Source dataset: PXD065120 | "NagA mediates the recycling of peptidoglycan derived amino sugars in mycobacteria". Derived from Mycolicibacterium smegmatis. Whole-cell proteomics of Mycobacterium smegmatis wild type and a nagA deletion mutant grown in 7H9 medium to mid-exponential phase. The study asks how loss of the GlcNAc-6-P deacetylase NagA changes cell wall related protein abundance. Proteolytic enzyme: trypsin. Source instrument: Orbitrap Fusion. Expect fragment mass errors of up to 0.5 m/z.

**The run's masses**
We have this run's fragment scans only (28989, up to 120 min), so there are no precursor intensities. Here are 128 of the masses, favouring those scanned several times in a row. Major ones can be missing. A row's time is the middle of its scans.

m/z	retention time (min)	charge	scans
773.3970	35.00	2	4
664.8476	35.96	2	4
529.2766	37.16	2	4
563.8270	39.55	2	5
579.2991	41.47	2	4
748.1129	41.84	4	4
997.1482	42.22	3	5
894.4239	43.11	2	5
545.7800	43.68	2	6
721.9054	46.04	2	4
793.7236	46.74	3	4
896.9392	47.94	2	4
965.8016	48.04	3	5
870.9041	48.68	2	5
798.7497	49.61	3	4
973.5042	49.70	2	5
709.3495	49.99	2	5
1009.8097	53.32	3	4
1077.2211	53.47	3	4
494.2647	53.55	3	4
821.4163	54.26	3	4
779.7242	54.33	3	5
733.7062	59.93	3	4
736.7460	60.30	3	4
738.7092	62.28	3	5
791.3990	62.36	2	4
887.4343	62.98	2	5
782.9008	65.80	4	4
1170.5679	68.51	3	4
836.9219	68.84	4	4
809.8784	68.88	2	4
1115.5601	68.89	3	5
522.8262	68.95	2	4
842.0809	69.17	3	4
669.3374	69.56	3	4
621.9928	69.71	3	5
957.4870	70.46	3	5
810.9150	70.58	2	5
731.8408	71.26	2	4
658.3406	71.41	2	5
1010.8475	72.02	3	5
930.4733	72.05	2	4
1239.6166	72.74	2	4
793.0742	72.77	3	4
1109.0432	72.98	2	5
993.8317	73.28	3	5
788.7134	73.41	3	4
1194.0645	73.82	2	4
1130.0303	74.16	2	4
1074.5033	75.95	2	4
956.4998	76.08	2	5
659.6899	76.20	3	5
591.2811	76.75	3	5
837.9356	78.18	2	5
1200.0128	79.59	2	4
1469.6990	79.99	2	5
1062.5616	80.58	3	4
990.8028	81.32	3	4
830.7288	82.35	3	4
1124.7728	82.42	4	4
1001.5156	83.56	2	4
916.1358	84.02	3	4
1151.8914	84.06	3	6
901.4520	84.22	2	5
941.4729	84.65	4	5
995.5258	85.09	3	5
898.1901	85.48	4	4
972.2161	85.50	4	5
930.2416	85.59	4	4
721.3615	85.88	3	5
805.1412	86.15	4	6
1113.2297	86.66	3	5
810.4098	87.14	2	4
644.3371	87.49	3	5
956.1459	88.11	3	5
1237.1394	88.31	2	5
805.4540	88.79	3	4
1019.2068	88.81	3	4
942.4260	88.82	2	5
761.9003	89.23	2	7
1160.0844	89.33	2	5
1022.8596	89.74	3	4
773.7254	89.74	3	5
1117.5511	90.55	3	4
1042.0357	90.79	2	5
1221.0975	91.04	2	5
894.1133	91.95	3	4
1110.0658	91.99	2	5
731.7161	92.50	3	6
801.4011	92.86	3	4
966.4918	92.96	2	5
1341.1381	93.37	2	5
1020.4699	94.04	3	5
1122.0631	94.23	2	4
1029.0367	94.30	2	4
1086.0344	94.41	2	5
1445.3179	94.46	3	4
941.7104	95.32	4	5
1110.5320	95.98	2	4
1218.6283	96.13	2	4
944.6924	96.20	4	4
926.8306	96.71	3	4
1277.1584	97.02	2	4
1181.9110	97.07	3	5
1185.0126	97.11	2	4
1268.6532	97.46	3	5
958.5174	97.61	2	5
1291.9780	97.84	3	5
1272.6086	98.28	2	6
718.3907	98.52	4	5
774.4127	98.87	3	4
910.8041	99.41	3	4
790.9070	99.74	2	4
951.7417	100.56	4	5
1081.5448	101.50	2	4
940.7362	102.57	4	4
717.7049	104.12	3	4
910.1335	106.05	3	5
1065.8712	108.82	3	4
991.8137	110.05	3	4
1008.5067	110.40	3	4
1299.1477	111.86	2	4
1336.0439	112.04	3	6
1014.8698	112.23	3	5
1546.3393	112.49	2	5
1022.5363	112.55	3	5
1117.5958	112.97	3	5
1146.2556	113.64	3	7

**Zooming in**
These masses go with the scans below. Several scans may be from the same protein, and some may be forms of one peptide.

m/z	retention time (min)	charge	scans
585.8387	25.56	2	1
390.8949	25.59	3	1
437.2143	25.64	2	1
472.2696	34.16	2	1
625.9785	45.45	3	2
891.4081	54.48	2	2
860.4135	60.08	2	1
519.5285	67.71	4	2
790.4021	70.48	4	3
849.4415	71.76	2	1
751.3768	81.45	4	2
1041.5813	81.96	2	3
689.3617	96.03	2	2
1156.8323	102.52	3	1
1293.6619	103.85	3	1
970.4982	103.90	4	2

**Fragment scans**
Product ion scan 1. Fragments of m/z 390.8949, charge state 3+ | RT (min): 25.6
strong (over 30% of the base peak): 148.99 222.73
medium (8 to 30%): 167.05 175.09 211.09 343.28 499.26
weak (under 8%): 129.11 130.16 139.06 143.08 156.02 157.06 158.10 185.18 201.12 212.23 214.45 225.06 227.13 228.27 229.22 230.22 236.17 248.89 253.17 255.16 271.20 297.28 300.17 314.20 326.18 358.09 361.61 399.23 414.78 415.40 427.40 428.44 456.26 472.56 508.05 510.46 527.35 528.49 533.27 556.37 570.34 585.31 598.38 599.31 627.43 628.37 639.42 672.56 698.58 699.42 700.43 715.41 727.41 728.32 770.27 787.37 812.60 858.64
Plausible peptides: {"ARDLAAELRR": "almost certain, 99%"}
Peaks accounted for:
y1 175.09
y3++ 222.73
y7++ 414.78
y8++ 472.56
b2 228.27
b3 343.28
b4 456.26
b5 527.35
b6 598.38
b7 727.41
b9++ 499.26
y4-NH3 556.37
b2-NH3 211.09
b3-NH3 326.18
b5 M+1 528.49
b6 M+1 599.31
b7 M+1 728.32

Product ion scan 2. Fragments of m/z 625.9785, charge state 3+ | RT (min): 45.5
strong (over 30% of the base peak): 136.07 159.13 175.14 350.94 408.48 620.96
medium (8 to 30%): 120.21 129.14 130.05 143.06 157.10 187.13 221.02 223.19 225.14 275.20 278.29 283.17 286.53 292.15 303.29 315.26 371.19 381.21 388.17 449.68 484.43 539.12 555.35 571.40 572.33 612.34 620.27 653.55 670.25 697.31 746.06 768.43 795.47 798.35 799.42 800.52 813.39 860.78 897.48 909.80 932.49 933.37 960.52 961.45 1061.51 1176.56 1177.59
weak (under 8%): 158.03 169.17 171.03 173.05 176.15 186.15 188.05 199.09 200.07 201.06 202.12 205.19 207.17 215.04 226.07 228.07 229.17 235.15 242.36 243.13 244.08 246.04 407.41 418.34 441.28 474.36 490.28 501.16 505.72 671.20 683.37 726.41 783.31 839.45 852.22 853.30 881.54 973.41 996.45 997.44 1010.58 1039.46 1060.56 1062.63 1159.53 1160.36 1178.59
Plausible peptides: {"RNWNVEFDDAGAIGRR": "almost certain, 99%"}
Peaks accounted for:
y1 175.14
y3 388.17
y6++ 315.26
y7++ 350.94
y8++ 408.48
y12++ 653.55
y15++ 860.78
b2++ 136.07
b4 571.40
b5 670.25
b6 799.42
b8 1061.51
b9 1176.56
y1-H2O 157.10
y5-NH3 555.35
y6-NH3 612.34
y7-NH3 683.37
y10-NH3 1060.56
b9-NH3 1159.53
a1 129.14
p-H2O+++ 620.27
F immonium 120.21
W immonium 159.13
b5 M+1 671.20
b6 M+1 800.52
b8 M+1 1062.63
b9 M+1 1177.59

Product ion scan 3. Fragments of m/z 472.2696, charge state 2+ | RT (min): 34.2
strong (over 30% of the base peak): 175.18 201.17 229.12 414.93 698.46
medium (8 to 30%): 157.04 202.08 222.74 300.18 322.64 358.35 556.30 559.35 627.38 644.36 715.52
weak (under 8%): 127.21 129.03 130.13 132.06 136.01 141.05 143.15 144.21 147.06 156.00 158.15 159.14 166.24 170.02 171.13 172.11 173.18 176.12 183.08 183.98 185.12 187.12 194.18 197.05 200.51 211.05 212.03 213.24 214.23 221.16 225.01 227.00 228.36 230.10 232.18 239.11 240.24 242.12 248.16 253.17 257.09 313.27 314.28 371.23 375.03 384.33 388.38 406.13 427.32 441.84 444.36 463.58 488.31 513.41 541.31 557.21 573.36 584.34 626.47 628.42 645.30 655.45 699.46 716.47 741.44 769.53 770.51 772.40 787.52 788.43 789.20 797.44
Relative to scan 1, this peptide measures about 227.14 Da lighter. Shared peaks include scan 1's y1 and y7++. Shifted by that mass: scan 1's b4 to 229.12 (b2 here), b5 to 300.18 (b3 here), b6 to 371.23 (b4 here).
Plausible peptides: {"DLAAELRR": "highly likely, 95%"}
Peaks accounted for:
y1 175.18
y3 444.36
y4 573.36
y5 644.36
y5++ 322.64
y6 715.52
y6++ 358.35
y7++ 414.93
b2 229.12
b3 300.18
b4 371.23
b7 769.53
y2-H2O 313.27
y2-NH3 314.28
y3-NH3 427.32
y4-NH3 556.30
y5-H2O 626.47
y5-NH3 627.38
y6-NH3 698.46
a2 201.17
a7 741.44
y4-NH3 M+1 557.21
y5-NH3 M+1 628.42
y5 M+1 645.30
y6-NH3 M+1 699.46
y6 M+1 716.47

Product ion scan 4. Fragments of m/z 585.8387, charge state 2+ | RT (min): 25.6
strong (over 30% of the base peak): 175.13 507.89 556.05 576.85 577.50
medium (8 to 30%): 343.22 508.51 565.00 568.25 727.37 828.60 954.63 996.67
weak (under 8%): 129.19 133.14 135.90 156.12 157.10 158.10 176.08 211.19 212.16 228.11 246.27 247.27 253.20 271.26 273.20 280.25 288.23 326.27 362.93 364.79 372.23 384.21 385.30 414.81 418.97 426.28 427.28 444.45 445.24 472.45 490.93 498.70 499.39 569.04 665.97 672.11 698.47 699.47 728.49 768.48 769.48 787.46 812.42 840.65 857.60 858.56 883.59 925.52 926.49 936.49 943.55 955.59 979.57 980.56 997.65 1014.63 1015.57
Same neutral mass as scan 1, in a different charge state and at about the same time. Recurring here: scan 1's b2, b3, b7, y1, y7++ and y8++.
Plausible peptides: {"ARDLAAELRR": "highly likely, 95%"}
Peaks accounted for:
y1 175.13
y3 444.45
y7 828.60
y7++ 414.81
y8 943.55
y8++ 472.45
b2 228.11
b3 343.22
b7 727.37
b8 840.65
b9 996.67
y1-H2O 157.10
y1-NH3 158.10
y3-NH3 427.28
y8-NH3 926.49
b2-NH3 211.19
b3-NH3 326.27
b9-NH3 979.57
a7 699.47
p-H2O++ 576.85
b7 M+1 728.49
b9-NH3 M+1 980.56
b9 M+1 997.65

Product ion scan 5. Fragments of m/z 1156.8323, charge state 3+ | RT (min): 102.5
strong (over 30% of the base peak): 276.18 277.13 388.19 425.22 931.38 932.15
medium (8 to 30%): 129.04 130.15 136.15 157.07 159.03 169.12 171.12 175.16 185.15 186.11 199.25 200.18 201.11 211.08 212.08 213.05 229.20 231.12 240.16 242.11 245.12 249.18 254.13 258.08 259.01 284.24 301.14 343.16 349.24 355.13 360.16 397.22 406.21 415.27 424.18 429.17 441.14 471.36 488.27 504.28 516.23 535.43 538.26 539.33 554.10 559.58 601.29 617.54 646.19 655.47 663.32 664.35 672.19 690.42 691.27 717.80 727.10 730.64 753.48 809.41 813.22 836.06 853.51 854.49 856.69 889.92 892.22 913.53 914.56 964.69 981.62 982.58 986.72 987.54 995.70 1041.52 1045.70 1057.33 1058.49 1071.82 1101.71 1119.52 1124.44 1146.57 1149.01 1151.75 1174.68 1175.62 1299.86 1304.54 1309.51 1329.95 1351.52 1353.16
Plausible peptides: {"EFEQM(ox)EM(ox)EFFVEPSTAAEWHQYWIDTR": "almost certain, 99%"}
Peaks accounted for:
y1 175.16
y2 276.18
y4 504.28
y5 690.42
y7 981.62
y9 1304.54
y15++ 931.38
y16++ 995.70
b3 406.21
y1-H2O 157.07
b3-H2O 388.19
b4-H2O 516.23
a2 249.18
y6 or b13++ 853.51
Y immonium 136.15
W immonium 159.03

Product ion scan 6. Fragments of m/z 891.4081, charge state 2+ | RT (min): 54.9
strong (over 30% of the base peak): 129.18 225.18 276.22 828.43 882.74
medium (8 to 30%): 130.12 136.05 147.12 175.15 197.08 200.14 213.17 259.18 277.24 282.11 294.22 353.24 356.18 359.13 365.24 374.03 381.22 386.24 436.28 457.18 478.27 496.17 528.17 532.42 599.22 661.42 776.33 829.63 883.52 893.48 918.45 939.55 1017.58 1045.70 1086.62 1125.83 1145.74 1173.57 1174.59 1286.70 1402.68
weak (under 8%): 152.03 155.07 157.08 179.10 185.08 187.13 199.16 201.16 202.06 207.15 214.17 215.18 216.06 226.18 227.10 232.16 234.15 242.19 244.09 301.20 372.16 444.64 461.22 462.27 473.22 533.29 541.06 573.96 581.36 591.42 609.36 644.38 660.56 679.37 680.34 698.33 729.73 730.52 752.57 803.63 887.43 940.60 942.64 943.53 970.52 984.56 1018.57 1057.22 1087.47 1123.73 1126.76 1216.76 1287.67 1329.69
Plausible peptides: {"HSGVDLSFYDQAADTR": "almost certain, 99%"}
Peaks accounted for:
y1 175.15
y2 276.22
y4 462.27
y5 533.29
y6 661.42
y7 776.33
y8 939.55
y9 1086.62
y10 1173.57
y11 1286.70
b2 225.18
b3 282.11
b4 381.22
b5 496.17
b6 609.36
y1-H2O 157.08
y2-NH3 259.18
y6-NH3 644.38
b2-H2O 207.15
b5-H2O 478.27
b6-H2O 591.42
a2 197.08
a4 353.24
a6 581.36
p-H2O++ 882.74
Y immonium 136.05
y8 M+1 940.60
y9 M+1 1087.47
y11 M+1 1287.67

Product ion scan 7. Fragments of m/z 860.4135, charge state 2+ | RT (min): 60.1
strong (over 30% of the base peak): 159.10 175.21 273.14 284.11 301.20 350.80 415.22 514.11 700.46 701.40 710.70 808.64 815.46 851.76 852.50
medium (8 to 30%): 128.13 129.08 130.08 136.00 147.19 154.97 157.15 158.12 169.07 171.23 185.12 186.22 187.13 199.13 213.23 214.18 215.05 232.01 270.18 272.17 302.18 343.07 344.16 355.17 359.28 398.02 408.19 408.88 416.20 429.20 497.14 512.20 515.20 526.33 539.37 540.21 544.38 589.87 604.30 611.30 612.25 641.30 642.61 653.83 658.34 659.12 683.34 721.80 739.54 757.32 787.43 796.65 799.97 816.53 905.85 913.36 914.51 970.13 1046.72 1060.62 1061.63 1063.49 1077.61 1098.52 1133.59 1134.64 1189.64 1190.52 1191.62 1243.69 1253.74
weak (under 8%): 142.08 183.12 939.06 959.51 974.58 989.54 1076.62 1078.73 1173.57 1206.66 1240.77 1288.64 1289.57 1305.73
Relative to scan 2, this peptide measures about 156.10 Da lighter. The peaks in common include that scan's y1 and y7++. Shifted by that mass: scan 2's b4 to 415.22 (b3 here), b5 to 514.11 (b4 here).
Plausible peptides: {"NWNVEFDDAGAIGRR": "almost certain, 99%"}
Peaks accounted for:
y1 175.21
y7 700.46
y7++ 350.80
y8 815.46
y10 1077.61
y10++ 539.37
y11 1206.66
y12 1305.73
y13++ 710.70
b2 301.20
b3 415.22
b4 514.11
y1-H2O 157.15
y1-NH3 158.12
y11-NH3 1189.64
y12-NH3 1288.64
b2-NH3 284.11
a2 273.14
a9 1063.49
p-H2O++ 851.76
W immonium 159.10
b4 M+1 515.20
y7 M+1 701.40
y10 M+1 1078.73
y12-NH3 M+1 1289.57

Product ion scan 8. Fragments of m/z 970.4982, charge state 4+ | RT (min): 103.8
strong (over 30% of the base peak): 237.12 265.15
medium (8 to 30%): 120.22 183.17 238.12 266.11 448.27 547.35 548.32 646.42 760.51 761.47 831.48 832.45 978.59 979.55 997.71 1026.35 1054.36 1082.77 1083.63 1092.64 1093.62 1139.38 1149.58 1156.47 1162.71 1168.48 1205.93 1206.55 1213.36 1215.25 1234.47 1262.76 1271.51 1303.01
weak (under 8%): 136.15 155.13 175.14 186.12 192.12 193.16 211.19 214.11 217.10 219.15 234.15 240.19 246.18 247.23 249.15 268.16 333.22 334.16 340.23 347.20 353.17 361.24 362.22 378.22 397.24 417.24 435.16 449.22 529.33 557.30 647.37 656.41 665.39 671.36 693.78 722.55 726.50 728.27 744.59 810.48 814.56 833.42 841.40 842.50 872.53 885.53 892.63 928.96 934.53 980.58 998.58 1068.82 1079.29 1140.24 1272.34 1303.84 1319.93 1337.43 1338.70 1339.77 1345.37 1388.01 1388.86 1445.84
Plausible peptides: {"TYLGPIESEDGLHYLRPETAQGIFVNFANVVTTAR": "almost certain, 99%"}
Peaks accounted for:
y1 175.14
y2 246.18
y3 347.20
y4 448.27
y5 547.35
y6 646.42
y7 760.51
y8 831.48
y9 978.59
y10 1092.64
y12 1338.70
y22++ 1234.47
y23++ 1303.01
y25++ 1388.01
b2 265.15
b3 378.22
b11 1162.71
b23++ 1271.51
y5-H2O 529.33
b4-H2O 417.24
a2 237.12
F immonium 120.22
Y immonium 136.15
y4 M+1 449.22
y5 M+1 548.32
y6 M+1 647.37
y7 M+1 761.47
y8 M+1 832.45
y9 M+1 979.55
y10 M+1 1093.62
y12 M+1 1339.77

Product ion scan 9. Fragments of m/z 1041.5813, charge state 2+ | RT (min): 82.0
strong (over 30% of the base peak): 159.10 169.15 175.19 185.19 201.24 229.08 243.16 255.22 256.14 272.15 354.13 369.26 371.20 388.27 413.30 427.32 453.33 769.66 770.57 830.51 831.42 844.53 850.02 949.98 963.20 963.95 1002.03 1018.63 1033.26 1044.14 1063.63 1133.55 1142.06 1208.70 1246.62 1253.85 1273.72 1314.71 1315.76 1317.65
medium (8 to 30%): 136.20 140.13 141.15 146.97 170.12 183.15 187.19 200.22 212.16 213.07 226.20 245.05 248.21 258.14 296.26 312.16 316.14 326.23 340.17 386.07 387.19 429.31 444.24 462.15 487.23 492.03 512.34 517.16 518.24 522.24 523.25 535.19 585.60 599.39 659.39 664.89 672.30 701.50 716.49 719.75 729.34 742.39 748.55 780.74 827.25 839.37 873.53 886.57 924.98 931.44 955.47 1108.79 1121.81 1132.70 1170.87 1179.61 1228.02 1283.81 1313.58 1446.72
Plausible peptides: {"SVVTGRDDVVGLDSAIILPR": "highly likely, 90%"}
Peaks accounted for:
y1 175.19
y2 272.15
y7 769.66
b2 187.19
b4 387.19
b5 444.24
b8 830.51
b13 1313.58
b2-H2O 169.15
b4-H2O 369.26
a2 159.10
a3 258.14
b8 M+1 831.42

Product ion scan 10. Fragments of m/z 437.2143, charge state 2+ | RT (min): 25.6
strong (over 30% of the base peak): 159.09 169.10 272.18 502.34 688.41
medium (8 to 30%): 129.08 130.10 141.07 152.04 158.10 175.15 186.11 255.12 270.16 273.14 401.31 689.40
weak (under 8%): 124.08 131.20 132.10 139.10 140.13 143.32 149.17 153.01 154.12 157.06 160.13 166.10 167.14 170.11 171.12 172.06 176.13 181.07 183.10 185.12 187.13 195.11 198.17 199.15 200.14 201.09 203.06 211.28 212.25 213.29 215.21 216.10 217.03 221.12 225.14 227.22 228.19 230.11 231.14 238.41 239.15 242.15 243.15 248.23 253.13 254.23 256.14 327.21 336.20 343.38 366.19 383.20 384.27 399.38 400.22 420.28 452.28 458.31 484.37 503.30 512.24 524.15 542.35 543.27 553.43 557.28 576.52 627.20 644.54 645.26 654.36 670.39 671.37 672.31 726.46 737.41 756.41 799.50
Plausible peptides: {"GQWTEPR": "almost certain, 99%"}
Peaks accounted for:
y1 175.15
y2 272.18
y3 401.31
y4 502.34
y5 688.41
b2 186.11
y2-H2O 254.23
y2-NH3 255.12
y3-H2O 383.20
y4-H2O 484.37
y5-H2O 670.39
b2-NH3 169.10
a2 or y1-NH3 158.10
W immonium 159.09
y4 M+1 503.30
y5 M+1 689.40

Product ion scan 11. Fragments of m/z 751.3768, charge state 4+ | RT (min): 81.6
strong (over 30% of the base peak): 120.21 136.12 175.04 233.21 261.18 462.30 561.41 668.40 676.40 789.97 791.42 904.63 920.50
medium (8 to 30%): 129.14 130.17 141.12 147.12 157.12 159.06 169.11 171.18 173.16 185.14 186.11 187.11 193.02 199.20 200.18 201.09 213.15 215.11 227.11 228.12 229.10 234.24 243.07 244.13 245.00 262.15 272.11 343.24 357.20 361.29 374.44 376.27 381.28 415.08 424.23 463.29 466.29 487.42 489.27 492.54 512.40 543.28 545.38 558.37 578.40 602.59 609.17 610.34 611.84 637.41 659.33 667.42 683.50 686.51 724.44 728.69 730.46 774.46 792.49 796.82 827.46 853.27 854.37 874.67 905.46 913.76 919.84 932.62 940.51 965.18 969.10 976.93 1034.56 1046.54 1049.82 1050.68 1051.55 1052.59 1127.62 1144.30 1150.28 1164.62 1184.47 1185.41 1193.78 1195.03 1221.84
Plausible peptides: {"FLLDQPTTSAGRHPDSDIFLDDVTVSR": "almost certain, 99%"}
Peaks accounted for:
y1 175.04
y2 262.15
y3 361.29
y4 462.30
y5 561.41
y6 676.40
y7 791.42
y8 904.63
y9 1051.55
y10 1164.62
y14++ 789.97
y17++ 965.18
y22++ 1193.78
b2 261.18
b4 489.27
b22++ 1221.84
y1-H2O 157.12
y3-H2O 343.24
y6-NH3 659.33
y9-NH3 1034.56
a2 233.21
a10 1046.54
F immonium 120.21
y4 M+1 463.29
y7 M+1 792.49
y8 M+1 905.46

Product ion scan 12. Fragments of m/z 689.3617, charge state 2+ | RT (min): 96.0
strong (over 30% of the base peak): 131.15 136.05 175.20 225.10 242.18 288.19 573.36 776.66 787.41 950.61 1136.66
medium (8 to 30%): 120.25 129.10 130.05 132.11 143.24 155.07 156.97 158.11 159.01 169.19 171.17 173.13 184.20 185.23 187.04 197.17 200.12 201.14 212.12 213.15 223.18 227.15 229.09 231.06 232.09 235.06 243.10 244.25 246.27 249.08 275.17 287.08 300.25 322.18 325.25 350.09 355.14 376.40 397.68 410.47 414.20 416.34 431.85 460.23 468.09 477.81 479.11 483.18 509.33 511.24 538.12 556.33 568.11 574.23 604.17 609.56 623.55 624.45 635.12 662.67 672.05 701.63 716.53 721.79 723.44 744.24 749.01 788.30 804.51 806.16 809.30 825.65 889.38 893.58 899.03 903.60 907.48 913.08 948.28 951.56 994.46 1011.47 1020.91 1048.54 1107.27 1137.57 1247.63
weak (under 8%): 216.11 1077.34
Plausible peptides: {"LQWYVDLGIDR": "almost certain, 99%"}
Peaks accounted for:
y1 175.20
y4 460.23
y5 573.36
y7 787.41
y8 950.61
y9 1136.66
b2 242.18
y5-NH3 556.33
y10-NH3 1247.63
b2-NH3 225.10
Y immonium 136.05
W immonium 159.01
y7 M+1 788.30
y8 M+1 951.56
y9 M+1 1137.57

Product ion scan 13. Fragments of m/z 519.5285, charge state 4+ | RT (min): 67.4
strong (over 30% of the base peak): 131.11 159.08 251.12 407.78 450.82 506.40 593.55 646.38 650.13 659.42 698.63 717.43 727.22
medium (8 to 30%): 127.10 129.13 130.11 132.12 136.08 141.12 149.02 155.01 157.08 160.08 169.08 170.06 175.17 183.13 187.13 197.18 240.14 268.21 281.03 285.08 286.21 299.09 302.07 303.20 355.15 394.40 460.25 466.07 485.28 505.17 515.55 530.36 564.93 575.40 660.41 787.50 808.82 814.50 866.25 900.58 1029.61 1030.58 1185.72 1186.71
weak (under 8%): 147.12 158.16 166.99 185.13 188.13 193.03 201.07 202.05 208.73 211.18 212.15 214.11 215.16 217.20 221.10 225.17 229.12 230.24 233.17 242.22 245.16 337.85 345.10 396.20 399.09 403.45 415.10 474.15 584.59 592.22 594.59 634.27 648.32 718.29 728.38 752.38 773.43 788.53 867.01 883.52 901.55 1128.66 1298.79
Plausible peptides: {"SAWDYGPLGVELKENIKR": "almost certain, 99%"}
Peaks accounted for:
y1 175.17
y2 303.20
y3++ 208.73
y4 530.36
y5 659.42
y6 787.50
y6++ 394.40
y7 900.58
y7++ 450.82
y8 1029.61
y9 1128.66
y9++ 564.93
y10 1185.72
y10++ 593.55
y11 1298.79
y11++ 650.13
y12++ 698.63
y13++ 727.22
y13+++ 485.28
y14++ 808.82
y15++ 866.25
b3 345.10
b4 460.25
b9++ 474.15
b14++ 773.43
y1-H2O 157.08
y7-NH3 883.52
b2-H2O 141.12
a2 131.11
Y immonium 136.08
y5 M+1 660.41
y6 M+1 788.53
y7 M+1 901.55
y8 M+1 1030.58
y10 M+1 1186.71

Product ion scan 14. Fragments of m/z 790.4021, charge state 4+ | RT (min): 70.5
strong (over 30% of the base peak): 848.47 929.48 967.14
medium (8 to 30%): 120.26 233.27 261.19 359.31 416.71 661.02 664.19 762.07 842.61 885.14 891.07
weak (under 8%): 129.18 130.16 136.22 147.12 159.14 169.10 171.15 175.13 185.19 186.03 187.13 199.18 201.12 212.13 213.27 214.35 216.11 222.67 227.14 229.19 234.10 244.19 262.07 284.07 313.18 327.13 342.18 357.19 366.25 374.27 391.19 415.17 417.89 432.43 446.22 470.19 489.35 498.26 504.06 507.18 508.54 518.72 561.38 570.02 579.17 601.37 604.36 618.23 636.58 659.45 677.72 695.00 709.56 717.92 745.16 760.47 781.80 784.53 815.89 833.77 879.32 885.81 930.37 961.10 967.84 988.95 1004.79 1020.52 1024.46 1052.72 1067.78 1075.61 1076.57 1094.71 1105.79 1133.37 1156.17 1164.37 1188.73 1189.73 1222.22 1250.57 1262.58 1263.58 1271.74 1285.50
Relative to scan 11, the neutral mass is about 156.10 Da heavier. The peaks in common include scan 11's b2, b4 and y1.
Plausible peptides: {"FLLDQPTTSAGRHPDSDIFLDDVTVSRR": "almost certain, 99%"}
Peaks accounted for:
y1 175.13
y6++ 359.31
y7++ 416.71
y11++ 661.02
y23+++ 848.47
y24+++ 891.07
y25+++ 929.48
y26+++ 967.14
b2 261.19
b3 374.27
b4 489.35
a2 233.27
F immonium 120.26

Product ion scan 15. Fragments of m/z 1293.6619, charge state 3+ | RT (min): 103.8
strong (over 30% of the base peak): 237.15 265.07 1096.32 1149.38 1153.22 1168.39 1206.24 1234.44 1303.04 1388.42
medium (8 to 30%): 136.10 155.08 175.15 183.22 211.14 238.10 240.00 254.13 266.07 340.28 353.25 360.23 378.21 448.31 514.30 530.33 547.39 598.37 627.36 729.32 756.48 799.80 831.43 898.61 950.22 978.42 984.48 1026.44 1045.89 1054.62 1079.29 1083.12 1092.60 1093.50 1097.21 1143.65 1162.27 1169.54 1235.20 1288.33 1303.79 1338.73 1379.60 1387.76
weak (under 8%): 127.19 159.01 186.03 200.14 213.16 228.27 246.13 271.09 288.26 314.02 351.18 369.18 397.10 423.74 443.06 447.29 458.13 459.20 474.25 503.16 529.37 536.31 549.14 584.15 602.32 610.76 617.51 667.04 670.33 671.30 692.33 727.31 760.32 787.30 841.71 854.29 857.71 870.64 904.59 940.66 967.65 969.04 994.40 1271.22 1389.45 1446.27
Same neutral mass as scan 8, in a different charge state and at about the same time. Recurring here: that scan's y7, y8, y9, y10, y12, y22++, y23++ and y25++.
Plausible peptides: {"TYLGPIESEDGLHYLRPETAQGIFVNFANVVTTAR": "almost certain, 99%"}
Peaks accounted for:
y1 175.15
y2 246.13
y4 448.31
y5 547.39
y7 760.32
y8 831.43
y9 978.42
y10 1092.60
y12 1338.73
y20++ 1096.32
y22++ 1234.44
y23++ 1303.04
y25++ 1387.76
y31+++ 1149.38
y32+++ 1168.39
b2 265.07
b3 378.21
b23++ 1271.22
y5-H2O 529.37
y5-NH3 530.33
b3-H2O 360.23
b5-H2O 514.30
b6-H2O 627.36
b7-H2O 756.48
a2 237.15
Y immonium 136.10

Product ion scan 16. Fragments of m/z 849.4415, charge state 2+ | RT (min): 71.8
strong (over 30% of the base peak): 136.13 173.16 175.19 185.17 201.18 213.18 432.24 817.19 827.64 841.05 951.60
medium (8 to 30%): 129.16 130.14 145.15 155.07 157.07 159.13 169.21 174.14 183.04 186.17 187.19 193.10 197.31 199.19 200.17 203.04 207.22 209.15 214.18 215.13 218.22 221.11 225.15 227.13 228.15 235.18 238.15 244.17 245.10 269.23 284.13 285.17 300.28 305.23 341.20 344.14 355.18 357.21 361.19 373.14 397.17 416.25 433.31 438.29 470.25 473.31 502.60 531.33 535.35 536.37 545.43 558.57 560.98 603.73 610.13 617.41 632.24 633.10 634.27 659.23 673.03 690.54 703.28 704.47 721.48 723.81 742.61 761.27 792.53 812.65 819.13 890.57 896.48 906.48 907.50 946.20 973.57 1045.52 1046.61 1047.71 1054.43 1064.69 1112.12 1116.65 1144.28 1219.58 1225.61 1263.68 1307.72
Plausible peptides: {"SFRNEITPGNFIFR": "almost certain, 99%"}
Peaks accounted for:
y1 175.19
y8 951.60
y9 1064.69
y11 1307.72
b2 235.18
b5 634.27
b10 1116.65
b11 1263.68
y2-NH3 305.23
b3-H2O 373.14
b5-NH3 617.41
a2 207.22

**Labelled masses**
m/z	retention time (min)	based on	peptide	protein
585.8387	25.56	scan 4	ARDLAAELRR	glyS
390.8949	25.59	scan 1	ARDLAAELRR	glyS
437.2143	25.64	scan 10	GQWTEPR	glyS
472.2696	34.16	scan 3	DLAAELRR	glyS
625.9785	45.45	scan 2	RNWNVEFDDAGAIGRR	glyS
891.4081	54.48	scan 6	HSGVDLSFYDQAADTR	glyS
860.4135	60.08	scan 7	NWNVEFDDAGAIGRR	glyS
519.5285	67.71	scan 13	SAWDYGPLGVELKENIKR	glyS
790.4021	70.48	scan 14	FLLDQPTTSAGRHPDSDIFLDDVTVSRR	garA
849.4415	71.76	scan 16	SFRNEITPGNFIFR	glyS
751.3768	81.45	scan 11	FLLDQPTTSAGRHPDSDIFLDDVTVSR	garA
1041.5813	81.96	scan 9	SVVTGRDDVVGLDSAIILPR	glyS
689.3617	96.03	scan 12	LQWYVDLGIDR	glyS
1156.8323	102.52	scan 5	EFEQM(ox)EM(ox)EFFVEPSTAAEWHQYWIDTR	glyS
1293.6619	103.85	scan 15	TYLGPIESEDGLHYLRPETAQGIFVNFANVVTTAR	glyS
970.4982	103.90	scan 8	TYLGPIESEDGLHYLRPETAQGIFVNFANVVTTAR	glyS

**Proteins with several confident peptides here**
- Scans 1, 2, 3, 4, 5, 6, 7, 8, 9, 10, 12, 13, 15 and 16: 12 peptides of Glycine--tRNA ligase (glyS, A0R0R9). These scans cover residues 30-47, 52-71, 132-138, 146-180, 193-206, 209-246, 300-315 and 383-407 of its 461 residues.
- Scans 11 and 14: 2 peptides of Glycogen accumulation regulator GarA (garA, A0QYG2). These scans cover residues 69-96 of its 158 residues.